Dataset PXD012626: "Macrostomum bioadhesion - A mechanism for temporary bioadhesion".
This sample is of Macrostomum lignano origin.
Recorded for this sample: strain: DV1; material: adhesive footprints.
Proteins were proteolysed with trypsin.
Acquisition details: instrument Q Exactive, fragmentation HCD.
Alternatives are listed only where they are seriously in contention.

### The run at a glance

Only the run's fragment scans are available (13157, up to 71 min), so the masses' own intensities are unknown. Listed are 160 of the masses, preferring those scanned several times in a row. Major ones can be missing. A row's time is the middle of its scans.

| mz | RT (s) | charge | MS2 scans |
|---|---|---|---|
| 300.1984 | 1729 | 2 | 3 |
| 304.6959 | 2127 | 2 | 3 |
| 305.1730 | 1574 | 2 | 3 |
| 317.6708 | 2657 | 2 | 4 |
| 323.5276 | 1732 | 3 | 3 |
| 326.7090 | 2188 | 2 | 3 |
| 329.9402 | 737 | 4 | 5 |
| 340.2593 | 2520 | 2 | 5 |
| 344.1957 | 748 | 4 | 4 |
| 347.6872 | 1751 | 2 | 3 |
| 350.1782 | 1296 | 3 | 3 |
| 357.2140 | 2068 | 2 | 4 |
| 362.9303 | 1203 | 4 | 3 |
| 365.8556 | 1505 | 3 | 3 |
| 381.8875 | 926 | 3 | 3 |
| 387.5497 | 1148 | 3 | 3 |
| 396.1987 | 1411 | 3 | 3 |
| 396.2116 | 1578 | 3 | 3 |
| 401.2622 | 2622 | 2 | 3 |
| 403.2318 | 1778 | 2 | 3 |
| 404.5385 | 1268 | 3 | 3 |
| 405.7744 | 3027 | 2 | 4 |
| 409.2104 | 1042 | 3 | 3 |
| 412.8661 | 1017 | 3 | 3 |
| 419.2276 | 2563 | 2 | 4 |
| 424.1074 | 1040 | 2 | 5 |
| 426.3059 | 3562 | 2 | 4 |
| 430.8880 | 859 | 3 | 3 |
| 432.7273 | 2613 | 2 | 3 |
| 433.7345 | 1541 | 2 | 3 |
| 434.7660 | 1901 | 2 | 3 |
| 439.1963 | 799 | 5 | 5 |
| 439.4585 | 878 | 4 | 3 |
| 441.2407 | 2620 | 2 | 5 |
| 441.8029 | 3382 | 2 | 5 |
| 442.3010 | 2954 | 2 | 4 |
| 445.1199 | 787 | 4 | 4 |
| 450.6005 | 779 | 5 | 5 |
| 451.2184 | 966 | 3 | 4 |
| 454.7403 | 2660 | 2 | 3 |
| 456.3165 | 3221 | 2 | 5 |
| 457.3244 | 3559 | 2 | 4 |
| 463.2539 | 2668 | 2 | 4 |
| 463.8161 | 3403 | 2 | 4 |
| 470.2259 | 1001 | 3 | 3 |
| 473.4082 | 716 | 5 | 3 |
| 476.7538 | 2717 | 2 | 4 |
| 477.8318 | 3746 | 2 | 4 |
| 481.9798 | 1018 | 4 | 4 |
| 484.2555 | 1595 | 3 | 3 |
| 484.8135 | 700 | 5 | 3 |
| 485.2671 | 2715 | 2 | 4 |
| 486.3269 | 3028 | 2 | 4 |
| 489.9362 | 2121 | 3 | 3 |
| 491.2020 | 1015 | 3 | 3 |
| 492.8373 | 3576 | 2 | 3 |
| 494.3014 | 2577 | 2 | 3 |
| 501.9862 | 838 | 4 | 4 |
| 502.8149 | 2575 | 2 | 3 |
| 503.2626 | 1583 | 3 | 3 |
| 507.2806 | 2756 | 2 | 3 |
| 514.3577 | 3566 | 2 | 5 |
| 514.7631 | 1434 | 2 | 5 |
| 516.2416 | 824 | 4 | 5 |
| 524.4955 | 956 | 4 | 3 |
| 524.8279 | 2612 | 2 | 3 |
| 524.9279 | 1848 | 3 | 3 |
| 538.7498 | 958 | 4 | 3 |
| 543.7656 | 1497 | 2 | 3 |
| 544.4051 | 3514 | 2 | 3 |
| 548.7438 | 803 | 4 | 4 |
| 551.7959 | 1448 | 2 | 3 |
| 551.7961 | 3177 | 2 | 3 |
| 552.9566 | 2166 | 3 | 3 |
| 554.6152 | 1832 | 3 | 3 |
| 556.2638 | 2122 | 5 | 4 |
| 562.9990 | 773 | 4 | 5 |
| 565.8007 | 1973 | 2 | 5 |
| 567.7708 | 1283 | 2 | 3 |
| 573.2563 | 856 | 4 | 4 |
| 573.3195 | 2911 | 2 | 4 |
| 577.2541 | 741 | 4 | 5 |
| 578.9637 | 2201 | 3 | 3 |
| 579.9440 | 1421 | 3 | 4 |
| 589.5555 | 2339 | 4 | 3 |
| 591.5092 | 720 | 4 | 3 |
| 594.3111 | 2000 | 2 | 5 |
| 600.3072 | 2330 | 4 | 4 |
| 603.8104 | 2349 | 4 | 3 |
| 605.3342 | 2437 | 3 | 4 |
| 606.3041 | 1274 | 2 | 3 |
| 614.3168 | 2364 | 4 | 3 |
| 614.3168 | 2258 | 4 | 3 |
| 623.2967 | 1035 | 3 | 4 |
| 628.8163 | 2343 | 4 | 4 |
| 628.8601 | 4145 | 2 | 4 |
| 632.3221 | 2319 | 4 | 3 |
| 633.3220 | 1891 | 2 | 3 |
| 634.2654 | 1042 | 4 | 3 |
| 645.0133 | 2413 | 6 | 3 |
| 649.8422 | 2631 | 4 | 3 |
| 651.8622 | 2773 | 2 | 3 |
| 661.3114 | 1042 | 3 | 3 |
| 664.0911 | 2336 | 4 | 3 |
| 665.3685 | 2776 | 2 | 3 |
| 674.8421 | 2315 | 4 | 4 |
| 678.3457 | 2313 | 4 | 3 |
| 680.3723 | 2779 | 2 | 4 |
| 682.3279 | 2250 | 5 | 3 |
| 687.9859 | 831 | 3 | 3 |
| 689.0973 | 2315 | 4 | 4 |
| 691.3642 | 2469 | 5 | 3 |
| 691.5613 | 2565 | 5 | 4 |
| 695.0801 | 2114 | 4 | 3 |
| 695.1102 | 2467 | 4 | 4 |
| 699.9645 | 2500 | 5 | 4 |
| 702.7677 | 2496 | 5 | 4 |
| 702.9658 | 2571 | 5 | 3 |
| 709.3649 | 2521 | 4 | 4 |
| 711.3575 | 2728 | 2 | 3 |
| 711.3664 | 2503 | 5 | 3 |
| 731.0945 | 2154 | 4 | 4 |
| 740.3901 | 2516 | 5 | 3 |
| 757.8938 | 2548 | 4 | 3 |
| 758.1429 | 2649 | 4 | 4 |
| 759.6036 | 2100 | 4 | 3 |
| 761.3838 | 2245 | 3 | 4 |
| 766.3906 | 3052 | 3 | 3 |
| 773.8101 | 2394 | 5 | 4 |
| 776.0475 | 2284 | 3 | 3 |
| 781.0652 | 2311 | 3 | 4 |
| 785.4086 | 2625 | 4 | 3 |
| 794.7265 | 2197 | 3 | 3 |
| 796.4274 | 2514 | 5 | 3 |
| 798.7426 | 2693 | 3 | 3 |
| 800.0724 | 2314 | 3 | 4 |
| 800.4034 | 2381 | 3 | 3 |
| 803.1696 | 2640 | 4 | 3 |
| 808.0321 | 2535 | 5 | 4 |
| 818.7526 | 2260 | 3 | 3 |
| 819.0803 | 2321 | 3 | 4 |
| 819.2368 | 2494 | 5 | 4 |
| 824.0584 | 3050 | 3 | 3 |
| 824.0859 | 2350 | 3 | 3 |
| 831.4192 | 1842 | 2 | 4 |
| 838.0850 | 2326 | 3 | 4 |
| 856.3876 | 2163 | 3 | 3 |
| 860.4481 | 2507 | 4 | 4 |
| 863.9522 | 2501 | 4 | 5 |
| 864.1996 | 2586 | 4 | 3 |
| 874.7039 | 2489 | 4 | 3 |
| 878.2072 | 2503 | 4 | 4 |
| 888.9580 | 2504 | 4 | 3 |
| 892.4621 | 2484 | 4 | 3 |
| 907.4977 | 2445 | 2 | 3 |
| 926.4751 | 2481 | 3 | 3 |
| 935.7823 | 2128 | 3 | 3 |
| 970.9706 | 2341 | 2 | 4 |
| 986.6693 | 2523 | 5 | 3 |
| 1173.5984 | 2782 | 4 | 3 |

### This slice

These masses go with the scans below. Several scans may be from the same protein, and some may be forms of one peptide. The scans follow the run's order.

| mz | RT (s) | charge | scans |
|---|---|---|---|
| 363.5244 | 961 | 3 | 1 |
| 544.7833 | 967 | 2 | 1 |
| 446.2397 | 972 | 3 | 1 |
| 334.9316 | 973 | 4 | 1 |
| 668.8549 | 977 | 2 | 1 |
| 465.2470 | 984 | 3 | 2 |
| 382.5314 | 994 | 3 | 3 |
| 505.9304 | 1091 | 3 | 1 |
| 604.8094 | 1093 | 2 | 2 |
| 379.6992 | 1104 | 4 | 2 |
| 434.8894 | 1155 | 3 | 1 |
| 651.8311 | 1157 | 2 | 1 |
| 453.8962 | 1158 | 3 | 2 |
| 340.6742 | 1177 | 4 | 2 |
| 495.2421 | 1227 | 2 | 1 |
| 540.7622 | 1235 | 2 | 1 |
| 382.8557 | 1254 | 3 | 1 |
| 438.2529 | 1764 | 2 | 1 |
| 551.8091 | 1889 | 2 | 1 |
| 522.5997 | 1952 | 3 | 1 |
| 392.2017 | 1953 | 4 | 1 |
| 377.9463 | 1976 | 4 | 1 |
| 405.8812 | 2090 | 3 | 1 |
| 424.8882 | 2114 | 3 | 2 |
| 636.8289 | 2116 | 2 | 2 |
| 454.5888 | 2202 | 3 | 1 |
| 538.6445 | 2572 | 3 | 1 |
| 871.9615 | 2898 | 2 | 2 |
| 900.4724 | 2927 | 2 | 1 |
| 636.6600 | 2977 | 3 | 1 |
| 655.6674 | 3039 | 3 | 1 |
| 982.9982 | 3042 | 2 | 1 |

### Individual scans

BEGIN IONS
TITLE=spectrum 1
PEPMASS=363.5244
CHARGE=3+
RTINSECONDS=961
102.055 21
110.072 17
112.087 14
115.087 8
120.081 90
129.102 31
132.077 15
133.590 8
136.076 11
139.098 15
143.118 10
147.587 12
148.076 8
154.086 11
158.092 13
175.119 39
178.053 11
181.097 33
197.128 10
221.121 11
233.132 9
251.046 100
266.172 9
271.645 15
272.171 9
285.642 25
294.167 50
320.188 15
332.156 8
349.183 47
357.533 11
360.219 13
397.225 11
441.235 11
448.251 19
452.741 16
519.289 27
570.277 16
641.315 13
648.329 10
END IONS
Annotated peaks: 175.119 (y1 +R), 349.183 (y3 +SS), 448.251 (y4 +V), 519.289 (y5 +A), 648.329 (y6 +E), 294.167 (b2 +RH), 147.587 (b2++), 441.235 (b3 +F), 221.121 (b3++), 570.277 (b4 +E), 285.642 (b4++), 641.315 (b5 +A), 158.092 (y1-NH3), 332.156 (y3-NH3), 266.172 (a2), 102.055 (Imm-E), 110.072 (Imm-H), 112.087 (Imm-R-NH3), 120.081 (Imm-F)
Shortlist:
1. RHFEAVSSR (confidence 99%)
Protein: VWFD domain-containing protein (BOX15_Mlig008746g5, A0A267G4B8)

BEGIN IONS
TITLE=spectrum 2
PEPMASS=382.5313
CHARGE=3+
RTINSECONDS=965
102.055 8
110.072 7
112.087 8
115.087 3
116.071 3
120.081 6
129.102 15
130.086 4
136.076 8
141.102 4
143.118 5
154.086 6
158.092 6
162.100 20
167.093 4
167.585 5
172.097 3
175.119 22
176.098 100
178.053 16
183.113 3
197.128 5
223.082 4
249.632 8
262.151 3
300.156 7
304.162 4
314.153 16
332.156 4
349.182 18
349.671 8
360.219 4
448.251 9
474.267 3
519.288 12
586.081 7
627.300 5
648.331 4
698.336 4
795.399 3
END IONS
Relative to scan 1, this peptide measures about 57.02 Da heavier. The peaks in common include scan 1's y1, y3, y4, y5 and y6. Shifted by that mass, divided by the ion's charge: scan 1's b2++ to 176.098, b3++ to 249.632, b4 to 627.300, b4++ to 314.153, b5 to 698.336.
Annotated peaks: 175.119 (y1 +R), 262.151 (y2 +S), 349.182 (y3 +S), 448.251 (y4 +V), 519.288 (y5 +A), 648.331 (y6 +E), 795.399 (y7 +F), 176.098 (b2++ +(cam)-RH), 249.632 (b3++ +F), 627.300 (b4 +E), 314.153 (b4++), 698.336 (b5 +A), 349.671 (b5++), 158.092 (y1-NH3), 332.156 (y3-NH3), 167.093 (b2-H2O++), 167.585 (b2-NH3++), 300.156 (int EAV), 102.055 (Imm-E), 110.072 (Imm-H), 112.087 (Imm-R-NH3), 120.081 (Imm-F)
Shortlist:
1. (cam)-RHFEAVSSR (confidence 65%)
2. RH(cam)FEAVSSR (confidence 10%)
Same sequence; the site is what is uncertain.
Protein: VWFD domain-containing protein (BOX15_Mlig008746g5, A0A267G4B8), if the peptide is right

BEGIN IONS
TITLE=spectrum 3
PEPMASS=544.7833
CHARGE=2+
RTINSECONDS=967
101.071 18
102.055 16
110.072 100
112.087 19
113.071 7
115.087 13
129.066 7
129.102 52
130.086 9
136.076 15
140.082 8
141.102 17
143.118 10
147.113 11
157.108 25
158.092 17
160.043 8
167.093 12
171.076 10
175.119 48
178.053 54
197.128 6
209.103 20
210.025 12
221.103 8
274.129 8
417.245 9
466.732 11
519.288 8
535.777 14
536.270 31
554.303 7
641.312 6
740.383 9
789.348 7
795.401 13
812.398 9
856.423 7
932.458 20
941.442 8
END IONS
The same neutral mass as scan 1, in a different charge state and at about the same time. Shared peaks include that scan's b5, y1 and y5.
Annotated peaks: 175.119 (y1 +R), 519.288 (y5), 795.401 (y7 +FE), 932.458 (y8 +H), 466.732 (y8++), 641.312 (b5), 740.383 (b6 +V), 157.108 (y1-H2O), 158.092 (y1-NH3), 535.777 (precursor-H2O++), 536.270 (precursor-NH3++), 102.055 (Imm-E), 110.072 (Imm-H), 112.087 (Imm-R-NH3)
Shortlist:
1. RHFEAVSSR (confidence 99%)
Protein: VWFD domain-containing protein (BOX15_Mlig008746g5, A0A267G4B8)

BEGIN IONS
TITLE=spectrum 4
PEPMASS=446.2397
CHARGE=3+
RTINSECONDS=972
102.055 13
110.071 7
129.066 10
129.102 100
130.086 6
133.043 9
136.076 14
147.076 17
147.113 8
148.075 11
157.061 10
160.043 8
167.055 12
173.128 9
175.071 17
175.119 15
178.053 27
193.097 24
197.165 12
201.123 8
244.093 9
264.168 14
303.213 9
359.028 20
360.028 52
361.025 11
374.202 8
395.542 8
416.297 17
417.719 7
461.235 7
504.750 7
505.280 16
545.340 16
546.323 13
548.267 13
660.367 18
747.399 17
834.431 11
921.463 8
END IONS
Annotated peaks: 147.113 (y1 +K), 303.213 (y2 +R), 416.297 (y3 +L), 545.340 (y4 +E), 660.367 (y5 +D), 747.399 (y6 +S), 374.202 (y6++), 834.431 (y7 +S), 417.719 (y7++), 921.463 (y8 +S), 461.235 (y8++), 504.750 (y9++ +S), 548.267 (y10++ +S), 129.102 (y1-H2O), 130.086 (y1-NH3), 264.168 (y4-H2O++), 102.055 (Imm-E)
Shortlist:
1. KLSSSSSDELRK (confidence 99%)
Protein: VWFD domain-containing protein (BOX15_Mlig008746g5, A0A267G4B8)

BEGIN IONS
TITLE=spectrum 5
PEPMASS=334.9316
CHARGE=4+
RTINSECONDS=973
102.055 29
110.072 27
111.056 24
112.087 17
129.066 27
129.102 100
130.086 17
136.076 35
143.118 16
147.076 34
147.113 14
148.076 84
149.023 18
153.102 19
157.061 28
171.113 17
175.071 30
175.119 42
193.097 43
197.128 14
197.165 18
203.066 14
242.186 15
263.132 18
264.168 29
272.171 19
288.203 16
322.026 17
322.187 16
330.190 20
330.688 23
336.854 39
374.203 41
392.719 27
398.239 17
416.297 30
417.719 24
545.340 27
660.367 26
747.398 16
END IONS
Same neutral mass as scan 4, at another charge and at about the same time. Recurring here: scan 4's y1, y3, y4, y5, y6, y6++ and y7++.
Annotated peaks: 147.113 (y1 +K), 416.297 (y3 +LR), 545.340 (y4 +E), 660.367 (y5 +D), 330.688 (y5++), 747.398 (y6 +S), 374.203 (y6++), 417.719 (y7++ +S), 242.186 (b2 +KL), 129.102 (y1-H2O), 130.086 (y1-NH3), 264.168 (y4-H2O++), 398.239 (b4-H2O), 102.055 (Imm-E), 112.087 (Imm-R-NH3)
Shortlist:
1. KLSSSSSDELRK (confidence 99%)
Protein: VWFD domain-containing protein (BOX15_Mlig008746g5, A0A267G4B8)

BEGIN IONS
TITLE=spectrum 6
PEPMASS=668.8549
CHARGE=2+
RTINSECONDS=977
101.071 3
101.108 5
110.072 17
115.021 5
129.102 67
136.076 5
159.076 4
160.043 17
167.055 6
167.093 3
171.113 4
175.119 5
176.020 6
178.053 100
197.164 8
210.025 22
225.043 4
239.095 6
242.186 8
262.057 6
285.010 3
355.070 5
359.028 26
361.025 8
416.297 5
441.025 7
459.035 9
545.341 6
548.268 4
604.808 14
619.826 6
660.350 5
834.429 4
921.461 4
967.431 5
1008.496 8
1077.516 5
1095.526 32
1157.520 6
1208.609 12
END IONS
The same neutral mass as scan 4, at another charge and at about the same time. Recurring here: scan 4's y3, y4, y7, y8 and y10++.
Annotated peaks: 416.297 (y3 +LRK), 545.341 (y4 +E), 834.429 (y7 +SSD), 921.461 (y8 +S), 1008.496 (y9 +S), 1095.526 (y10 +S), 548.268 (y10++), 1208.609 (y11 +L), 604.808 (y11++), 242.186 (b2 +KL), 129.102 (y1-H2O), 1077.516 (y10-H2O), 101.108 (a1)
Shortlist:
1. KLSSSSSDELRK (confidence 99%)
Protein: VWFD domain-containing protein (BOX15_Mlig008746g5, A0A267G4B8)

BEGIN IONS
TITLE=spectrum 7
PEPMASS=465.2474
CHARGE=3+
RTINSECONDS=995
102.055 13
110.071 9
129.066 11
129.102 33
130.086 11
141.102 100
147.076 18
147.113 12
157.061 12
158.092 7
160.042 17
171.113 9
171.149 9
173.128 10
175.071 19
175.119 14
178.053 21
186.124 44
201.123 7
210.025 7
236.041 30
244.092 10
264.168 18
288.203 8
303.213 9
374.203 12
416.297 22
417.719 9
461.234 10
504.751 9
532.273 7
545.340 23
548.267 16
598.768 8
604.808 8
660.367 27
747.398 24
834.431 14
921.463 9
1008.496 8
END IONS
Against scan 5, the neutral mass is about 57.02 Da heavier. Recurring here: that scan's y1, y3, y4, y5, y6, y6++ and y7++.
Annotated peaks: 147.113 (y1 +K), 303.213 (y2 +R), 416.297 (y3 +L), 545.340 (y4 +E), 660.367 (y5 +D), 747.398 (y6 +S), 374.203 (y6++), 834.431 (y7 +S), 417.719 (y7++), 921.463 (y8 +S), 461.234 (y8++), 1008.496 (y9 +S), 504.751 (y9++), 548.267 (y10++ +S), 604.808 (y11++ +L), 186.124 (b1 +(cam)-K), 129.102 (y1-H2O), 130.086 (y1-NH3), 264.168 (y4-H2O++), 141.102 (b2-H2O++), 147.076 (int SS-CO), 157.061 (int SS-H2O), 173.128 (int LS-CO), 175.071 (int SS), 201.123 (int LS), 102.055 (Imm-E)
Shortlist:
1. (cam)-KLSSSSSDELRK (confidence 85%)
Protein: VWFD domain-containing protein (BOX15_Mlig008746g5, A0A267G4B8)

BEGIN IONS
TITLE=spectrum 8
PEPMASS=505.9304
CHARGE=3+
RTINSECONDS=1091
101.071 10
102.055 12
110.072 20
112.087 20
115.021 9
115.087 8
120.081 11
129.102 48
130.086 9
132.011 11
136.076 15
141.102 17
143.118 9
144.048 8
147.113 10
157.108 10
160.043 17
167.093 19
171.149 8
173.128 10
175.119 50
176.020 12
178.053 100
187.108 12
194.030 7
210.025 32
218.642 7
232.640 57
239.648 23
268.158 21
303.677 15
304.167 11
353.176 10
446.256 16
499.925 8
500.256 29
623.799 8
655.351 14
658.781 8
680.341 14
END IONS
Annotated peaks: 175.119 (y1 +R), 239.648 (y3++ +FR), 304.167 (y4++ +E), 623.799 (y10++), 680.341 (y11++ +I), 232.640 (b3++ +RIH(cam)), 268.158 (b4++ +A), 303.677 (b5++ +A), 157.108 (y1-H2O), 499.925 (precursor-H2O+++), 500.256 (precursor-NH3+++), 102.055 (Imm-E), 110.072 (Imm-H), 112.087 (Imm-R-NH3), 120.081 (Imm-F)
Shortlist:
1. RIH(cam)AASSEEFRR (confidence 90%)
Protein: VWFD domain-containing protein (BOX15_Mlig008746g5, A0A267G4B8)

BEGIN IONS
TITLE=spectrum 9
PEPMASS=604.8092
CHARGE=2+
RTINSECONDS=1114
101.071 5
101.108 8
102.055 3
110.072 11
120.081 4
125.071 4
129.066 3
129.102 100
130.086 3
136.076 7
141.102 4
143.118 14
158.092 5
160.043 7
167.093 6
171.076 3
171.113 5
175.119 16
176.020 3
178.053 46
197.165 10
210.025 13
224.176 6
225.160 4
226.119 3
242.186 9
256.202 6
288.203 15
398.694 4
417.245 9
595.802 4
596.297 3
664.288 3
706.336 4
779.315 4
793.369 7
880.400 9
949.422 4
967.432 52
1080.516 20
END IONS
Compared with scan 6, the neutral mass is about 128.09 Da lighter. The peaks in common include that scan's b2. Shifted by that mass: that scan's y3 to 288.203 (y2 here), y4 to 417.245 (y3 here), y7 to 706.336 (y6 here), y8 to 793.369 (y7 here), y9 to 880.400 (y8 here).
Annotated peaks: 175.119 (y1 +R), 288.203 (y2 +L), 417.245 (y3 +E), 706.336 (y6 +SSD), 793.369 (y7 +S), 880.400 (y8 +S), 967.432 (y9 +S), 1080.516 (y10 +L), 242.186 (b2 +KL), 158.092 (y1-NH3), 949.422 (y9-H2O), 224.176 (b2-H2O), 225.160 (b2-NH3), 101.108 (a1), 595.802 (precursor-H2O++), 596.297 (precursor-NH3++), 102.055 (Imm-E)
Shortlist:
1. KLSSSSSDELR (confidence 99%)
Protein: VWFD domain-containing protein (BOX15_Mlig008746g5, A0A267G4B8)

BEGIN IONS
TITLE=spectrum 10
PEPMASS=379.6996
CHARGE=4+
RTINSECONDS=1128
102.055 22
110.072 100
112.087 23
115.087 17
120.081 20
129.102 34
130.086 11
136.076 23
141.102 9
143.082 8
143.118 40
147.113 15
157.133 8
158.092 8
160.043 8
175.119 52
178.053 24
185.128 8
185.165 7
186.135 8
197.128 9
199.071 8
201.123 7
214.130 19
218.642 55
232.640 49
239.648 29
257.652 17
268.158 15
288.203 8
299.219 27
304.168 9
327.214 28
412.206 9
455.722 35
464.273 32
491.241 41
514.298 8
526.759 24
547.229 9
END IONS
The same neutral mass as scan 8, in a different charge state. A modification may sit on another residue here, which would move the fragments between the two sites. The peaks in common include that scan's b3++, b4++, y1, y3++ and y4++.
Annotated peaks: 175.119 (y1 +R), 239.648 (y3++ +FR), 304.168 (y4++ +E), 412.206 (y6++ +SE), 455.722 (y7++ +S), 491.241 (y8++ +A), 526.759 (y9++ +A), 214.130 (b1 +(cam)-R), 327.214 (b2 +I), 464.273 (b3 +H), 232.640 (b3++), 268.158 (b4++ +A), 158.092 (y1-NH3), 186.135 (a1), 299.219 (a2), 115.087 (int AA-CO), 143.082 (int AA), 102.055 (Imm-E), 110.072 (Imm-H), 112.087 (Imm-R-NH3), 120.081 (Imm-F)
Shortlist:
1. (cam)-RIHAASSEEFRR (confidence 80%)
2. RIH(cam)AASSEEFRR (confidence 5%)
Same sequence; the site is what is uncertain.
Protein: VWFD domain-containing protein (BOX15_Mlig008746g5, A0A267G4B8)

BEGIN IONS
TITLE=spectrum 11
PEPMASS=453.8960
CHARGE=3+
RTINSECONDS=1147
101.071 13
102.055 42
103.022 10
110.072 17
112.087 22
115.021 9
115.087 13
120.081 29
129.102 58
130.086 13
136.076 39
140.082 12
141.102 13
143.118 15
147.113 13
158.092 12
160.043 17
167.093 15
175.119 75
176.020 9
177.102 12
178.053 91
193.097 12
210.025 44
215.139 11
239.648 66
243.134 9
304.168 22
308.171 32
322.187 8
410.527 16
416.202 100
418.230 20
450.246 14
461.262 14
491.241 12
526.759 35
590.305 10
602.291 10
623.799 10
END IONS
Relative to scan 8, the neutral mass is about 156.10 Da lighter. Recurring here: that scan's y1, y3++, y4++ and y10++.
Annotated peaks: 175.119 (y1 +R), 239.648 (y3++ +FR), 304.168 (y4++ +E), 491.241 (y8++), 526.759 (y9++ +A), 623.799 (y10++ +H(cam)), 416.202 (y10+++), 308.171 (b2 +IH(cam)), 450.246 (b4 +AA), 158.092 (y1-NH3), 461.262 (y3-NH3), 590.305 (y4-NH3), 102.055 (Imm-E), 110.072 (Imm-H), 112.087 (Imm-R-NH3), 120.081 (Imm-F)
Shortlist:
1. IH(cam)AASSEEFRR (confidence 50%)
2. (cam)-IHAASSEEFRR (confidence 20%)
Same sequence; the site is what is uncertain.
Protein: VWFD domain-containing protein (BOX15_Mlig008746g5, A0A267G4B8), if the peptide is right

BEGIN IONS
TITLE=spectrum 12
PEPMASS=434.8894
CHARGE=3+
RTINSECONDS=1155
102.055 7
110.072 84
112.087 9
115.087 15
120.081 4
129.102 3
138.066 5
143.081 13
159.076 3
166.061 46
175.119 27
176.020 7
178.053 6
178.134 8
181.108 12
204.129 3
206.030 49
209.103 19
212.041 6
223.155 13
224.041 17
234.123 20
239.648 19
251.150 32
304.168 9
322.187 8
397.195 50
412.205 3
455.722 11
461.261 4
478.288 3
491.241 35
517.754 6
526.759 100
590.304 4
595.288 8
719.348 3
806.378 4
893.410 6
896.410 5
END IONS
Against scan 8, the neutral mass is about 213.12 Da lighter. The peaks in common include that scan's y1, y3++ and y4++.
Annotated peaks: 175.119 (y1 +R), 478.288 (y3 +FR), 239.648 (y3++), 304.168 (y4++ +E), 412.205 (y6++ +SE), 455.722 (y7++ +S), 491.241 (y8++ +A), 526.759 (y9++ +A), 595.288 (y10++ +H), 397.195 (y10+++), 251.150 (b2 +IH), 322.187 (b3 +A), 461.261 (y3-NH3), 590.304 (y4-NH3), 719.348 (y5-NH3), 806.378 (y6-NH3), 893.410 (y7-NH3), 517.754 (y9-H2O++), 223.155 (a2), 115.087 (int AA-CO), 143.081 (int AA), 159.076 (int AS), 181.108 (int HA-CO), 209.103 (int HA), 102.055 (Imm-E), 110.072 (Imm-H), 112.087 (Imm-R-NH3), 120.081 (Imm-F)
Shortlist:
1. IHAASSEEFRR (confidence 99%)
Protein: VWFD domain-containing protein (BOX15_Mlig008746g5, A0A267G4B8)

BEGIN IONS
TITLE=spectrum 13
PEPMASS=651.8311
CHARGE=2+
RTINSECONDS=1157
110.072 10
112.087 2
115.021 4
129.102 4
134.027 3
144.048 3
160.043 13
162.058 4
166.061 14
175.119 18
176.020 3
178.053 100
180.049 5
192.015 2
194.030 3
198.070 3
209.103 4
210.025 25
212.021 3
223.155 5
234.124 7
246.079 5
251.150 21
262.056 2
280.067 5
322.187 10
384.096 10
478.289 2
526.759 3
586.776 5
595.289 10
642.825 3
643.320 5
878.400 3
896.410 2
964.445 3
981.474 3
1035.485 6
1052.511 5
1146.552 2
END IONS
Same neutral mass as scan 12, at another charge and at about the same time. Shared peaks include that scan's b2, b3, y1, y3, y9++ and y10++.
Annotated peaks: 175.119 (y1 +R), 478.289 (y3 +FR), 981.474 (y8), 1052.511 (y9 +A), 526.759 (y9++), 595.289 (y10++ +H), 251.150 (b2 +IH), 322.187 (b3 +A), 964.445 (y8-NH3), 1035.485 (y9-NH3), 586.776 (y10-NH3++), 223.155 (a2), 642.825 (precursor-H2O++), 643.320 (precursor-NH3++), 110.072 (Imm-H), 112.087 (Imm-R-NH3)
Shortlist:
1. IHAASSEEFRR (confidence 99%)
Protein: VWFD domain-containing protein (BOX15_Mlig008746g5, A0A267G4B8)

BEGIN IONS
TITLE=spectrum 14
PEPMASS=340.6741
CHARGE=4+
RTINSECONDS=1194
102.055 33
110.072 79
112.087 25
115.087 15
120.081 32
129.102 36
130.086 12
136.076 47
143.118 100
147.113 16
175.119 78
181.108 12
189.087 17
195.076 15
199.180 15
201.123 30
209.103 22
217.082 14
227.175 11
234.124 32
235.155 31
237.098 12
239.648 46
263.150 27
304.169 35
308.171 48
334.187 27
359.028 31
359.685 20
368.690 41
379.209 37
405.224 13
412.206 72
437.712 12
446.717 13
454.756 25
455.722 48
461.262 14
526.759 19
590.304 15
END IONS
Against scan 13, the neutral mass is about 57.02 Da heavier. Shared peaks include that scan's y1 and y9++. Moved by the same mass: that scan's b2 to 308.171, b3 to 379.209.
Annotated peaks: 175.119 (y1 +R), 239.648 (y3++ +FR), 304.169 (y4++ +E), 368.690 (y5++ +E), 412.206 (y6++ +S), 455.722 (y7++ +S), 526.759 (y9++ +AA), 308.171 (b2 +(cam)-IH), 379.209 (b3 +A), 461.262 (y3-NH3), 590.304 (y4-NH3), 359.685 (y5-H2O++), 446.717 (y7-H2O++), 143.118 (a1), 181.108 (int HA-CO), 189.087 (int SE-CO), 209.103 (int HA), 217.082 (int SE), 102.055 (Imm-E), 110.072 (Imm-H), 112.087 (Imm-R-NH3), 120.081 (Imm-F)
Shortlist:
1. (cam)-IHAASSEEFRR (confidence 55%)
2. IH(cam)AASSEEFRR (confidence 15%)
Same sequence; the site is what is uncertain.
Protein: VWFD domain-containing protein (BOX15_Mlig008746g5, A0A267G4B8), if the peptide is right

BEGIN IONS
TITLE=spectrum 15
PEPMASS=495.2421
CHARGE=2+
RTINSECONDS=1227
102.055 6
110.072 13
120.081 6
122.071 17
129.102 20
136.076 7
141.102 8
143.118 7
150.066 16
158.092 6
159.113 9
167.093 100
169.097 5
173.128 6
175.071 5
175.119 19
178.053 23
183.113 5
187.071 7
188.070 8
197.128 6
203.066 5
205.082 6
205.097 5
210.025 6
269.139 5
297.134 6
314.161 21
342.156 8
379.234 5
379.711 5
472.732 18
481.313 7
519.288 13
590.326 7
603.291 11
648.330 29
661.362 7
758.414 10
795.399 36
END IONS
Compared with scan 1, this peptide measures about 99.08 Da lighter. The peaks in common include scan 1's y1, y5 and y6. Moved by the same mass: that scan's b3 to 342.156 (b2 here).
Annotated peaks: 175.119 (y1 +R), 519.288 (y5), 648.330 (y6 +E), 795.399 (y7 +F), 342.156 (b2 +(cam)-HF), 158.092 (y1-NH3), 167.093 (a1), 314.161 (a2), 175.071 (int SS), 102.055 (Imm-E), 110.072 (Imm-H), 120.081 (Imm-F)
Shortlist:
1. (cam)-HFEAVSSR (confidence 50%)
2. H(cam)FEAVSSR (confidence 40%)
Same sequence; the site is what is uncertain.
Protein: VWFD domain-containing protein (BOX15_Mlig008746g5, A0A267G4B8)

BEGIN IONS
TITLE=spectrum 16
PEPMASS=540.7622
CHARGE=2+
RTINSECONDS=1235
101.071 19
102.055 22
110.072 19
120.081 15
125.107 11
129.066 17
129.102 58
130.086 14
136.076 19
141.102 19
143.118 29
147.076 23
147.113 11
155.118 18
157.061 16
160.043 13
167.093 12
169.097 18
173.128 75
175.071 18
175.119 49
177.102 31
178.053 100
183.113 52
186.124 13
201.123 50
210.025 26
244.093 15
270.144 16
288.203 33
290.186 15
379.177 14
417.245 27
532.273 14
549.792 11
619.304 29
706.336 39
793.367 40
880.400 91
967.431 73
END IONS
Relative to scan 9, this peptide measures about 128.09 Da lighter. Shared peaks include scan 9's y1, y2, y3, y6, y7, y8 and y9.
Annotated peaks: 175.119 (y1 +R), 288.203 (y2 +L), 417.245 (y3 +E), 532.273 (y4 +D), 619.304 (y5 +S), 706.336 (y6 +S), 793.367 (y7 +S), 880.400 (y8 +S), 967.431 (y9 +S), 201.123 (b2 +LS), 183.113 (b2-H2O), 270.144 (b3-H2O), 173.128 (a2), 147.076 (int SS-CO), 157.061 (int SS-H2O), 175.071 (int SS), 102.055 (Imm-E)
Shortlist:
1. LSSSSSDELR (confidence 99%)
Protein: VWFD domain-containing protein (BOX15_Mlig008746g5, A0A267G4B8)

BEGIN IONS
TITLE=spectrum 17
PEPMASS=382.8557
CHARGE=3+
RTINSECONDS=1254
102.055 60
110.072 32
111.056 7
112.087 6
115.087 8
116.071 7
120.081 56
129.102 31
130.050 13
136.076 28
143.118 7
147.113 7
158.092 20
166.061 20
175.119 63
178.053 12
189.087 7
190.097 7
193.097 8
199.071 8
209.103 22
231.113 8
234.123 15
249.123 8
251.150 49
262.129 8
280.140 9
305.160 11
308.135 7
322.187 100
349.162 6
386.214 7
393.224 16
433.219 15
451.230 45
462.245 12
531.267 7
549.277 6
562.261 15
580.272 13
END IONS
Compared with scan 12, this peptide measures about 156.10 Da lighter. Recurring here: that scan's b2, b3 and y1.
Annotated peaks: 175.119 (y1 +R), 451.230 (y3 +EF), 580.272 (y4 +E), 251.150 (b2 +IH), 322.187 (b3 +A), 393.224 (b4 +A), 158.092 (y1-NH3), 305.160 (y2-NH3), 433.219 (y3-H2O), 562.261 (y4-H2O), 462.245 (b5-H2O), 549.277 (b6-H2O), 209.103 (int HA), 280.140 (int HAA), 102.055 (Imm-E), 110.072 (Imm-H), 112.087 (Imm-R-NH3), 120.081 (Imm-F)
Shortlist:
1. IHAASSEEFR (confidence 99%)
Protein: VWFD domain-containing protein (BOX15_Mlig008746g5, A0A267G4B8)

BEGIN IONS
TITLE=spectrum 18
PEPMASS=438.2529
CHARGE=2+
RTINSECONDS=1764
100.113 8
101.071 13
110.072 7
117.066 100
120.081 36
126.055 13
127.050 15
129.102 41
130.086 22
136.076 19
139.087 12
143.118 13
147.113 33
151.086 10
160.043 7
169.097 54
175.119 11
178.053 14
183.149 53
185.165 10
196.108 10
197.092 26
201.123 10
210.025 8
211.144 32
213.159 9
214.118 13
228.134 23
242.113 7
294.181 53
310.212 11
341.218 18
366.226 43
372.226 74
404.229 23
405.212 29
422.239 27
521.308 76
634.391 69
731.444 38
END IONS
Annotated peaks: 147.113 (y1 +K), 294.181 (y2 +F), 422.239 (y3 +Q), 521.308 (y4 +V), 634.391 (y5 +I), 731.444 (y6 +P), 366.226 (y6++), 242.113 (b2 +(cam)-SP), 129.102 (y1-H2O), 130.086 (y1-NH3), 404.229 (y3-H2O), 405.212 (y3-NH3), 117.066 (a1), 214.118 (a2), 183.149 (int PI-CO), 185.165 (int IV-CO), 211.144 (int PI), 213.159 (int IV), 228.134 (int VQ), 310.212 (int PIV), 341.218 (int IVQ), 101.071 (Imm-Q), 120.081 (Imm-F)
Shortlist:
1. (cam)-SPIVQFK (confidence 90%)
Protein: VWFD domain-containing protein (BOX15_Mlig008746g5, A0A267G4B8)

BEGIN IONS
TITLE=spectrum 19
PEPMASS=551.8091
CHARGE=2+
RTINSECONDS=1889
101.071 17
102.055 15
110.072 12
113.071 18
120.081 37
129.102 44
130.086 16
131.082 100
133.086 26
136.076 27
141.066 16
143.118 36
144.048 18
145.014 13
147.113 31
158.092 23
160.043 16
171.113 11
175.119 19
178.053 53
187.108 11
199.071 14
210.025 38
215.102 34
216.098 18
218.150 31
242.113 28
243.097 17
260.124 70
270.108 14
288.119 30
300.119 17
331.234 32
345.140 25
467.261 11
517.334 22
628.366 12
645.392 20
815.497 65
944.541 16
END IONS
Annotated peaks: 147.113 (y1 +K), 218.150 (y2 +A), 331.234 (y3 +L), 517.334 (y5 +SV), 645.392 (y6 +Q), 815.497 (y8 +GL), 944.541 (y9 +E), 288.119 (b2 +(cam)-TE), 345.140 (b3 +G), 129.102 (y1-H2O), 130.086 (y1-NH3), 628.366 (y6-NH3), 270.108 (b2-H2O), 131.082 (a1), 260.124 (a2), 143.118 (int GL-CO), 171.113 (int GL), 187.108 (int SV), 216.098 (int QS), 101.071 (Imm-Q), 102.055 (Imm-E)
Shortlist:
1. (cam)-TEGLQSVLAK (confidence 85%)
Protein: VWFD domain-containing protein (BOX15_Mlig008746g5, A0A267G4B8)

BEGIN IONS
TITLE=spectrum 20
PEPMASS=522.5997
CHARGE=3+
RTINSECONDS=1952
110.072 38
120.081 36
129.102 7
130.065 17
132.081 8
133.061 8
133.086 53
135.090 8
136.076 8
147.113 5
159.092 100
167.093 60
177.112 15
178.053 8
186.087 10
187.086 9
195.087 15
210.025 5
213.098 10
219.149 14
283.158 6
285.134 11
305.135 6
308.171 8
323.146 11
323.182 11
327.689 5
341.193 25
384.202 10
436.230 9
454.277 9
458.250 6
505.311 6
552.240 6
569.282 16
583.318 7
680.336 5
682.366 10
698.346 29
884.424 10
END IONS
Annotated peaks: 147.113 (y1 +K), 341.193 (y2 +H(cam)), 454.277 (y3 +L), 583.318 (y4 +E), 698.346 (y5 +D), 884.424 (y6 +W), 384.202 (b3 +VFH), 569.282 (b5 +GQ), 682.366 (b6 +L), 129.102 (y1-H2O), 323.182 (y2-H2O), 283.158 (y4-H2O++), 680.336 (y5-H2O), 219.149 (a2), 167.093 (int HG-CO), 186.087 (int GQ), 195.087 (int HG), 285.134 (int FH), 308.171 (int LH(cam)), 323.146 (int HGQ), 436.230 (int HGQL), 552.240 (int DELH(cam)), 110.072 (Imm-H), 120.081 (Imm-F), 159.092 (Imm-W)
Shortlist:
1. VFHGQLWDELH(cam)K (confidence 90%)
Protein: VWFD domain-containing protein (BOX15_Mlig008746g5, A0A267G4B8)

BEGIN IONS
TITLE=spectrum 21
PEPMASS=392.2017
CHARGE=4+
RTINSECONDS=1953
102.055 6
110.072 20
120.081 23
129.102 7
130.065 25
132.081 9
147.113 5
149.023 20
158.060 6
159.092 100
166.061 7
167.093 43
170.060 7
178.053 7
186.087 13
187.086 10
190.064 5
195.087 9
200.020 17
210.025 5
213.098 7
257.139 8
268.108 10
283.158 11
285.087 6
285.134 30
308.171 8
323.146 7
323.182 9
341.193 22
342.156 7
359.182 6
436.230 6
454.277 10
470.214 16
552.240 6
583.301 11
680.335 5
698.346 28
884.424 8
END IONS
Annotated peaks: 147.113 (y1 +K), 341.193 (y2 +H(cam)), 454.277 (y3 +L), 698.346 (y5 +DE), 884.424 (y6 +W), 129.102 (y1-H2O), 323.182 (y2-H2O), 283.158 (y4-H2O++), 680.335 (y5-H2O), 167.093 (int HG-CO), 186.087 (int GQ), 195.087 (int HG), 257.139 (int FH-CO), 285.134 (int FH), 308.171 (int LH(cam)), 323.146 (int HGQ), 342.156 (int FHG), 436.230 (int HGQL), 470.214 (int FHGQ), 552.240 (int DELH(cam)), 102.055 (Imm-E), 110.072 (Imm-H), 120.081 (Imm-F), 159.092 (Imm-W)
Shortlist:
1. VFHGQLWDELH(cam)K (confidence 40%)
Protein: VWFD domain-containing protein (BOX15_Mlig008746g5, A0A267G4B8), if the peptide is right

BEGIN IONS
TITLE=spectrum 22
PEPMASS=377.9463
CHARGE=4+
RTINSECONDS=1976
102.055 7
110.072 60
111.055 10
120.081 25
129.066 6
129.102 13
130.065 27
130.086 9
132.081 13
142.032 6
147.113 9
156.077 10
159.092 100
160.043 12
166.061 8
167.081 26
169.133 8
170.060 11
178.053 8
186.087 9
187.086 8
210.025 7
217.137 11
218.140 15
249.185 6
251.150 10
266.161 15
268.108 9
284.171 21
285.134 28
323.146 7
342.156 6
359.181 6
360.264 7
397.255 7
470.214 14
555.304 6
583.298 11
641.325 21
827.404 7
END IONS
Relative to scan 20, the neutral mass is about 57.02 Da lighter. The peaks in common include scan 20's y1. Moved by the same mass: that scan's y2 to 284.171, y3 to 397.255, y5 to 641.325, y6 to 827.404.
Annotated peaks: 147.113 (y1 +K), 284.171 (y2 +H), 397.255 (y3 +L), 641.325 (y5 +DE), 827.404 (y6 +W), 129.102 (y1-H2O), 130.086 (y1-NH3), 266.161 (y2-H2O), 186.087 (int GQ), 251.150 (int LH), 285.134 (int FH), 323.146 (int HGQ), 342.156 (int FHG), 470.214 (int FHGQ), 102.055 (Imm-E), 110.072 (Imm-H), 120.081 (Imm-F), 159.092 (Imm-W)
Shortlist:
1. VFHGQLWDELHK (confidence 90%)
Protein: VWFD domain-containing protein (BOX15_Mlig008746g5, A0A267G4B8)

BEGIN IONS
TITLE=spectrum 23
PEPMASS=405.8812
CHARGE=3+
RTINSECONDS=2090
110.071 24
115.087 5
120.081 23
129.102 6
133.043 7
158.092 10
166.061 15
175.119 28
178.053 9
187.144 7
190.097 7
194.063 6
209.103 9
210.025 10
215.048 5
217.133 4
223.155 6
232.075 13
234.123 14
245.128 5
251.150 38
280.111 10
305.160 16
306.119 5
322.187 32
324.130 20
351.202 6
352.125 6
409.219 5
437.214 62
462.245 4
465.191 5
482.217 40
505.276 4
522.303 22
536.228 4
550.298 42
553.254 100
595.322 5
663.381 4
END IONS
Annotated peaks: 175.119 (y1 +R), 482.217 (y3 +C(cam)F), 553.254 (y4 +A), 251.150 (b2 +IH), 322.187 (b3 +A), 437.214 (b4 +D), 550.298 (b5 +L), 663.381 (b6 +I), 158.092 (y1-NH3), 305.160 (y2-NH3), 465.191 (y3-NH3), 536.228 (y4-NH3), 223.155 (a2), 409.219 (a4), 522.303 (a5), 209.103 (int HA), 232.075 (int AC(cam)), 324.130 (int HAD), 110.071 (Imm-H), 120.081 (Imm-F), 133.043 (Imm-C(cam))
Shortlist:
1. IHADLIAC(cam)FR (confidence 99%)
Protein: VWFD domain-containing protein (BOX15_Mlig008746g5, A0A267G4B8)

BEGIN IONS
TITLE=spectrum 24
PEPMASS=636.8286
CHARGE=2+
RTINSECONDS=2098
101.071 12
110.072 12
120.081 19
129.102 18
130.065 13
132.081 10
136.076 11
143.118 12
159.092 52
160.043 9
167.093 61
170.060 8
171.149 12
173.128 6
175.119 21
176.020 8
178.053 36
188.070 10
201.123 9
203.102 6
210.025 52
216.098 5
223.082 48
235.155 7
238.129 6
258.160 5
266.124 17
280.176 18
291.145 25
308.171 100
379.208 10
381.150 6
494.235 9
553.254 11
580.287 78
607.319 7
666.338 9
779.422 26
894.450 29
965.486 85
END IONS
Against scan 23, the neutral mass is about 57.02 Da heavier. The peaks in common include scan 23's y1 and y4. Shifted by that mass: scan 23's b2 to 308.171, b3 to 379.208, b4 to 494.235, b5 to 607.319.
Annotated peaks: 175.119 (y1 +R), 553.254 (y4 +AC(cam)F), 666.338 (y5 +I), 779.422 (y6 +L), 894.450 (y7 +D), 965.486 (y8 +A), 580.287 (y9++ +H(cam)), 308.171 (b2 +IH(cam)), 379.208 (b3 +A), 494.235 (b4 +D), 607.319 (b5 +L), 280.176 (a2), 238.129 (int H(cam)A-CO), 266.124 (int H(cam)A), 381.150 (int H(cam)AD), 110.072 (Imm-H), 120.081 (Imm-F)
Shortlist:
1. IH(cam)ADLIAC(cam)FR (confidence 90%)
Protein: VWFD domain-containing protein (BOX15_Mlig008746g5, A0A267G4B8)

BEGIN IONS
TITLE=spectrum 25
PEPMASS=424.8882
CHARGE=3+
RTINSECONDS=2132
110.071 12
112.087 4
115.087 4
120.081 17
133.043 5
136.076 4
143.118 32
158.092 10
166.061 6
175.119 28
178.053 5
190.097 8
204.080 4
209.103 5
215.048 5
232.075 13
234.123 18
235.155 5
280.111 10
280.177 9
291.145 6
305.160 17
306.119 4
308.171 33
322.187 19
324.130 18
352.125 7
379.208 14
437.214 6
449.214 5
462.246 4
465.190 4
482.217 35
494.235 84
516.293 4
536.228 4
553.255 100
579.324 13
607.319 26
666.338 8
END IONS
Annotated peaks: 175.119 (y1 +R), 322.187 (y2 +F), 482.217 (y3 +C(cam)), 553.255 (y4 +A), 666.338 (y5 +I), 308.171 (b2 +(cam)-IH), 379.208 (b3 +A), 494.235 (b4 +D), 607.319 (b5 +L), 158.092 (y1-NH3), 305.160 (y2-NH3), 465.190 (y3-NH3), 536.228 (y4-NH3), 143.118 (a1), 280.177 (a2), 579.324 (a5), 204.080 (int AC(cam)-CO), 209.103 (int HA), 232.075 (int AC(cam)), 324.130 (int HAD), 437.214 (int HADL), 110.071 (Imm-H), 112.087 (Imm-R-NH3), 120.081 (Imm-F), 133.043 (Imm-C(cam))
Shortlist:
1. (cam)-IHADLIAC(cam)FR (confidence 50%)
2. IH(cam)ADLIAC(cam)FR (confidence 25%)
Same sequence; the site is what is uncertain.
Protein: VWFD domain-containing protein (BOX15_Mlig008746g5, A0A267G4B8), if the peptide is right

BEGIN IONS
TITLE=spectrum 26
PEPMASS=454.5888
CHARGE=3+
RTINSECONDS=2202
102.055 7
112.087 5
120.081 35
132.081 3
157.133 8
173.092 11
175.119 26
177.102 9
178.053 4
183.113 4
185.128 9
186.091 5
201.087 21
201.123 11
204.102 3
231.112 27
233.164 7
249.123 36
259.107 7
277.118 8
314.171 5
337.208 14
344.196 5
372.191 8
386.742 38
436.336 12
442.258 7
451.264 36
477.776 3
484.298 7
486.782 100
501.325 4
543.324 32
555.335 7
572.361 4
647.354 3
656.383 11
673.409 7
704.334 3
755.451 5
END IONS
Annotated peaks: 175.119 (y1 +R), 501.325 (y4 +GLR), 572.361 (y5 +A), 673.409 (y6 +T), 337.208 (y6++), 386.742 (y7++ +V), 451.264 (y8++ +E), 486.782 (y9++ +A), 543.324 (y10++ +I), 277.118 (b2 +EF), 484.298 (y4-NH3), 555.335 (y5-NH3), 656.383 (y6-NH3), 755.451 (y7-NH3), 442.258 (y8-H2O++), 477.776 (y9-H2O++), 259.107 (b2-H2O), 372.191 (b3-H2O), 102.055 (a1), 249.123 (a2), 157.133 (int IA-CO), 173.092 (int TA), 183.113 (int VT-H2O), 185.128 (int IA), 201.087 (int AE), 201.123 (int VT), 314.171 (int IAE), 112.087 (Imm-R-NH3), 120.081 (Imm-F)
Shortlist:
1. EFIAEVTAGLRR (confidence 99%)
Protein: VWFD domain-containing protein (BOX15_Mlig008746g5, A0A267G4B8)

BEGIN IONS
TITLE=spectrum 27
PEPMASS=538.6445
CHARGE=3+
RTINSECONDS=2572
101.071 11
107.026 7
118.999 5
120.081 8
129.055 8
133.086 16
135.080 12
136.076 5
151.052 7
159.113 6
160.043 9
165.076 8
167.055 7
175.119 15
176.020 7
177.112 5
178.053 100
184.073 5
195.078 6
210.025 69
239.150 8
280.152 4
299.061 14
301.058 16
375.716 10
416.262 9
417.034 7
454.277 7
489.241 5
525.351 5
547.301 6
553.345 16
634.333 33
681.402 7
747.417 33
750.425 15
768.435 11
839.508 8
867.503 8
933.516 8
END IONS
Annotated peaks: 175.119 (y1 +R), 416.262 (y3 +LQ), 547.301 (y4 +M), 634.333 (y5 +S), 747.417 (y6 +L), 933.516 (y8 +SV), 454.277 (b4), 553.345 (b5 +V), 681.402 (b6 +Q), 768.435 (b7 +S), 867.503 (b8 +V), 239.150 (b2-NH3), 120.081 (b2-NH3++), 750.425 (b7-H2O), 375.716 (b7-H2O++), 525.351 (a5), 839.508 (a8), 101.071 (Imm-Q)
Shortlist:
1. VRPTVQSVLSMLQR (confidence 99%)
Protein: VWFD domain-containing protein (BOX15_Mlig008746g5, A0A267G4B8)

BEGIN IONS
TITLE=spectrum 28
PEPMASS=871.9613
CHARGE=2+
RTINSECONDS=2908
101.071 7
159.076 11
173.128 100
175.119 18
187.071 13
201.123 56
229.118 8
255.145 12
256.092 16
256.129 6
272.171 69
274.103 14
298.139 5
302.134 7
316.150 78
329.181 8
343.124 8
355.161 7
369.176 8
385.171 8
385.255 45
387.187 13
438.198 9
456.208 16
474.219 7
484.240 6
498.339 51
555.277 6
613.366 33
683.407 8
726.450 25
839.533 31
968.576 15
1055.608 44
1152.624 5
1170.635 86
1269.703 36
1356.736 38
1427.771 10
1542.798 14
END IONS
Annotated peaks: 175.119 (y1 +R), 272.171 (y2 +P), 385.255 (y3 +L), 498.339 (y4 +I), 613.366 (y5 +D), 726.450 (y6 +L), 839.533 (y7 +L), 968.576 (y8 +E), 1055.608 (y9 +S), 1170.635 (y10 +D), 1269.703 (y11 +V), 1356.736 (y12 +S), 1427.771 (y13 +A), 1542.798 (y14 +D), 201.123 (b2 +SL), 316.150 (b3 +D), 387.187 (b4 +A), 474.219 (b5 +S), 255.145 (y2-NH3), 1152.624 (y10-H2O), 298.139 (b3-H2O), 369.176 (b4-H2O), 456.208 (b5-H2O), 555.277 (b6-H2O), 173.128 (a2), 159.076 (int AS), 187.071 (int DA), 229.118 (int LD), 256.092 (int DAS-H2O), 274.103 (int DAS), 302.134 (int SVD)
Shortlist:
1. SLDASVDSELLDILPR (confidence 99%)
Protein: VWFD domain-containing protein (BOX15_Mlig008746g5, A0A267G4B8)

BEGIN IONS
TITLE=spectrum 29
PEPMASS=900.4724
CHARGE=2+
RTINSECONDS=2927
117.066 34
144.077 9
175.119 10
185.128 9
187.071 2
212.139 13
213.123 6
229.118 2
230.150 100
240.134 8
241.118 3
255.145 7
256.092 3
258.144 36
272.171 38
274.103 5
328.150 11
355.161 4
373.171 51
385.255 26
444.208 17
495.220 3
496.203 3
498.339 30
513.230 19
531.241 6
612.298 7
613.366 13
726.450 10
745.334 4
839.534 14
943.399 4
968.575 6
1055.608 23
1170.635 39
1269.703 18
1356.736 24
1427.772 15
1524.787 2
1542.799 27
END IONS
Compared with scan 28, the neutral mass is about 57.02 Da heavier. The peaks in common include that scan's y7, y8, y9, y10, y11, y12, y13 and y14. Moved by the same mass: that scan's b2 to 258.144, b3 to 373.171, b4 to 444.208, b5 to 531.241.
Annotated peaks: 175.119 (y1 +R), 272.171 (y2 +P), 385.255 (y3 +L), 498.339 (y4 +I), 613.366 (y5 +D), 726.450 (y6 +L), 839.534 (y7 +L), 968.575 (y8 +E), 1055.608 (y9 +S), 1170.635 (y10 +D), 1269.703 (y11 +V), 1356.736 (y12 +S), 1427.772 (y13 +A), 1542.799 (y14 +D), 258.144 (b2 +(cam)-SL), 373.171 (b3 +D), 444.208 (b4 +A), 531.241 (b5 +S), 745.334 (b7 +VD), 255.145 (y2-NH3), 1524.787 (y14-H2O), 240.134 (b2-H2O), 355.161 (b3-H2O), 513.230 (b5-H2O), 612.298 (b6-H2O), 943.399 (b9-H2O), 117.066 (a1), 230.150 (a2), 187.071 (int DA), 229.118 (int LD), 256.092 (int DAS-H2O), 274.103 (int DAS)
Shortlist:
1. (cam)-SLDASVDSELLDILPR (confidence 60%)
Protein: VWFD domain-containing protein (BOX15_Mlig008746g5, A0A267G4B8), if the peptide is right

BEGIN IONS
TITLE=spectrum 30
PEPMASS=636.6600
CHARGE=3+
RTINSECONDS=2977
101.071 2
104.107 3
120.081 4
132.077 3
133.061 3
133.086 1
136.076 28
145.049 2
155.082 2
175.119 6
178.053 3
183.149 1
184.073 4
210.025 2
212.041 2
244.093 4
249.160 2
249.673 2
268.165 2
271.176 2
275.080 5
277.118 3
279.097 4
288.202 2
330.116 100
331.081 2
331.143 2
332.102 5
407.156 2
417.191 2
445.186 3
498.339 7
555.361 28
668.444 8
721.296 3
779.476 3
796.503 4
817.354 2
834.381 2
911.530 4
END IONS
Annotated peaks: 175.119 (y1 +R), 288.202 (y2 +I), 498.339 (y4 +PI), 249.673 (y4++), 555.361 (y5 +G), 668.444 (y6 +L), 796.503 (y7 +Q), 911.530 (y8 +D), 275.080 (b2 +NC(cam)), 332.102 (b3 +G), 445.186 (b4 +L), 721.296 (b6 +FE), 834.381 (b7 +L), 271.176 (y2-NH3), 779.476 (y7-NH3), 817.354 (b7-NH3), 417.191 (a4), 155.082 (int GP), 244.093 (int DQ), 268.165 (int LGP), 277.118 (int FE), 279.097 (int YD), 331.143 (int C(cam)GL), 407.156 (int YDQ), 101.071 (Imm-Q), 120.081 (Imm-F), 136.076 (Imm-Y)
Shortlist:
1. NC(cam)GLFELYDQLGPIIR (confidence 99%)
Protein: VWFD domain-containing protein (BOX15_Mlig008746g5, A0A267G4B8)

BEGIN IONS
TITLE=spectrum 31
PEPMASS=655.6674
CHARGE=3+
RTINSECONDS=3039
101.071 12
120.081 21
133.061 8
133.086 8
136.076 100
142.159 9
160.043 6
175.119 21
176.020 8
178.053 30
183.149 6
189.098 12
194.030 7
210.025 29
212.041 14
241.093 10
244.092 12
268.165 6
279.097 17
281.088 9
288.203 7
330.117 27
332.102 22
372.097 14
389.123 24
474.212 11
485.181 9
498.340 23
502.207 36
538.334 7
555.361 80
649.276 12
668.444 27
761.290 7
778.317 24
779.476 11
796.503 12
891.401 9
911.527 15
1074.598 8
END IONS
Compared with scan 30, the neutral mass is about 57.02 Da heavier. The peaks in common include scan 30's y1, y2, y4, y5, y6, y7 and y8. Shifted by that mass: scan 30's b2 to 332.102, b3 to 389.123, b4 to 502.207, b6 to 778.317, b7 to 891.401.
Annotated peaks: 175.119 (y1 +R), 288.203 (y2 +I), 498.340 (y4 +PI), 555.361 (y5 +G), 668.444 (y6 +L), 796.503 (y7 +Q), 911.527 (y8 +D), 1074.598 (y9 +Y), 332.102 (b2 +(cam)-NC(cam)), 389.123 (b3 +G), 502.207 (b4 +L), 649.276 (b5 +F), 778.317 (b6 +E), 891.401 (b7 +L), 538.334 (y5-NH3), 779.476 (y7-NH3), 372.097 (b3-NH3), 485.181 (b4-NH3), 761.290 (b6-NH3), 474.212 (a4), 244.092 (int DQ), 268.165 (int LGP), 279.097 (int YD), 101.071 (Imm-Q), 120.081 (Imm-F), 136.076 (Imm-Y)
Shortlist:
1. (cam)-NC(cam)GLFELYDQLGPIIR (confidence 90%)
Protein: VWFD domain-containing protein (BOX15_Mlig008746g5, A0A267G4B8)

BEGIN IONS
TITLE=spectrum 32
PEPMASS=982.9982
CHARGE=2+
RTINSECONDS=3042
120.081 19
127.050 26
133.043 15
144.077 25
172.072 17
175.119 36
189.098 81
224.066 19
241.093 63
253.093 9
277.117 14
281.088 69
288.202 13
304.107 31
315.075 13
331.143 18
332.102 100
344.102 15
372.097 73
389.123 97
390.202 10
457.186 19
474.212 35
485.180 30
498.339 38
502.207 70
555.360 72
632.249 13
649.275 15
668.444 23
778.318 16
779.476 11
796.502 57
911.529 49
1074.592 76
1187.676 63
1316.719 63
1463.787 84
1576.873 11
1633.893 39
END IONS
The same neutral mass as scan 31, in a different charge state and at about the same time. Recurring here: that scan's y1, y2, y4, y5, y6, y7, y8 and y9.
Annotated peaks: 175.119 (y1 +R), 288.202 (y2 +I), 498.339 (y4 +PI), 555.360 (y5 +G), 668.444 (y6 +L), 796.502 (y7 +Q), 911.529 (y8 +D), 1074.592 (y9 +Y), 1187.676 (y10 +L), 1316.719 (y11 +E), 1463.787 (y12 +F), 1576.873 (y13 +L), 1633.893 (y14 +G), 172.072 (b1 +(cam)-N), 332.102 (b2 +C(cam)), 389.123 (b3 +G), 502.207 (b4 +L), 649.275 (b5 +F), 778.318 (b6 +E), 779.476 (y7-NH3), 315.075 (b2-NH3), 372.097 (b3-NH3), 485.180 (b4-NH3), 632.249 (b5-NH3), 144.077 (a1), 304.107 (a2), 474.212 (a4), 277.117 (int FE), 331.143 (int C(cam)GL), 390.202 (int LFE), 120.081 (Imm-F), 133.043 (Imm-C(cam))
Shortlist:
1. (cam)-NC(cam)GLFELYDQLGPIIR (confidence 65%)
Protein: VWFD domain-containing protein (BOX15_Mlig008746g5, A0A267G4B8), if the peptide is right

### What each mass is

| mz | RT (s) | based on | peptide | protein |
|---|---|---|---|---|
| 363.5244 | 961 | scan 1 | RHFEAVSSR | VWFD domain-containing protein (A0A267G4B8) |
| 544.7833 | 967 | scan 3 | RHFEAVSSR | VWFD domain-containing protein (A0A267G4B8) |
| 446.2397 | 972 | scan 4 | KLSSSSSDELRK | VWFD domain-containing protein (A0A267G4B8) |
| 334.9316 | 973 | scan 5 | KLSSSSSDELRK | VWFD domain-containing protein (A0A267G4B8) |
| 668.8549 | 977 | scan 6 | KLSSSSSDELRK | VWFD domain-containing protein (A0A267G4B8) |
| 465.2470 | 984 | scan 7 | (cam)-KLSSSSSDELRK | VWFD domain-containing protein (A0A267G4B8) |
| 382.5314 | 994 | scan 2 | (cam)-RHFEAVSSR (uncertain) | VWFD domain-containing protein (A0A267G4B8), if the peptide is right |
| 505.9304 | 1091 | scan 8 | RIH(cam)AASSEEFRR | VWFD domain-containing protein (A0A267G4B8) |
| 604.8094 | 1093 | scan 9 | KLSSSSSDELR | VWFD domain-containing protein (A0A267G4B8) |
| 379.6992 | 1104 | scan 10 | (cam)-RIHAASSEEFRR (site uncertain) | VWFD domain-containing protein (A0A267G4B8) |
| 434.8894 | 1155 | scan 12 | IHAASSEEFRR | VWFD domain-containing protein (A0A267G4B8) |
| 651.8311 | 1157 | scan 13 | IHAASSEEFRR | VWFD domain-containing protein (A0A267G4B8) |
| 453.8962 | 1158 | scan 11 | IH(cam)AASSEEFRR (uncertain) | VWFD domain-containing protein (A0A267G4B8), if the peptide is right |
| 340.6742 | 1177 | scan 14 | (cam)-IHAASSEEFRR (uncertain) | VWFD domain-containing protein (A0A267G4B8), if the peptide is right |
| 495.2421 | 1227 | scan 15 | (cam)-HFEAVSSR (site uncertain) | VWFD domain-containing protein (A0A267G4B8) |
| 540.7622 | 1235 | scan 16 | LSSSSSDELR | VWFD domain-containing protein (A0A267G4B8) |
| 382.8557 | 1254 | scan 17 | IHAASSEEFR | VWFD domain-containing protein (A0A267G4B8) |
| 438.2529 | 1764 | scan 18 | (cam)-SPIVQFK | VWFD domain-containing protein (A0A267G4B8) |
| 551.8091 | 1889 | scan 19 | (cam)-TEGLQSVLAK | VWFD domain-containing protein (A0A267G4B8) |
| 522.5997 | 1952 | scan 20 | VFHGQLWDELH(cam)K | VWFD domain-containing protein (A0A267G4B8) |
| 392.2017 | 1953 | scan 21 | VFHGQLWDELH(cam)K (only a guess) | VWFD domain-containing protein (A0A267G4B8), if the peptide is right |
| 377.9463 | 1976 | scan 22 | VFHGQLWDELHK | VWFD domain-containing protein (A0A267G4B8) |
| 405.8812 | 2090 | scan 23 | IHADLIAC(cam)FR | VWFD domain-containing protein (A0A267G4B8) |
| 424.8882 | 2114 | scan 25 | (cam)-IHADLIAC(cam)FR (only a guess) | VWFD domain-containing protein (A0A267G4B8), if the peptide is right |
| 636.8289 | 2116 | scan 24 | IH(cam)ADLIAC(cam)FR | VWFD domain-containing protein (A0A267G4B8) |
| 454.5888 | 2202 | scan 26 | EFIAEVTAGLRR | VWFD domain-containing protein (A0A267G4B8) |
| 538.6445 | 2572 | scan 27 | VRPTVQSVLSMLQR | VWFD domain-containing protein (A0A267G4B8) |
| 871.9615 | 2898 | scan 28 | SLDASVDSELLDILPR | VWFD domain-containing protein (A0A267G4B8) |
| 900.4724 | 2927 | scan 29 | (cam)-SLDASVDSELLDILPR (uncertain) | VWFD domain-containing protein (A0A267G4B8), if the peptide is right |
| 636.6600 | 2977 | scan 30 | NC(cam)GLFELYDQLGPIIR | VWFD domain-containing protein (A0A267G4B8) |
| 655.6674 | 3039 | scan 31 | (cam)-NC(cam)GLFELYDQLGPIIR | VWFD domain-containing protein (A0A267G4B8) |
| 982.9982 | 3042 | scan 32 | (cam)-NC(cam)GLFELYDQLGPIIR (uncertain) | VWFD domain-containing protein (A0A267G4B8), if the peptide is right |

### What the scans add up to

- Scans 1, 3, 4, 5, 6, 7, 8, 9, 10, 12, 13, 15, 16, 17, 18, 19, 20, 22, 23, 24, 26, 27, 28, 30 and 31: 16 peptides of VWFD domain-containing protein (BOX15_Mlig008746g5, A0A267G4B8). These scans cover residues 600-623, 637-652, 704-722, 786-799, 810-821, 864-873, 896-911, 938-949 and 1081-1087 of its 2152 residues. Scans 2, 11, 14, 21, 25, 29 and 32 may belong here too.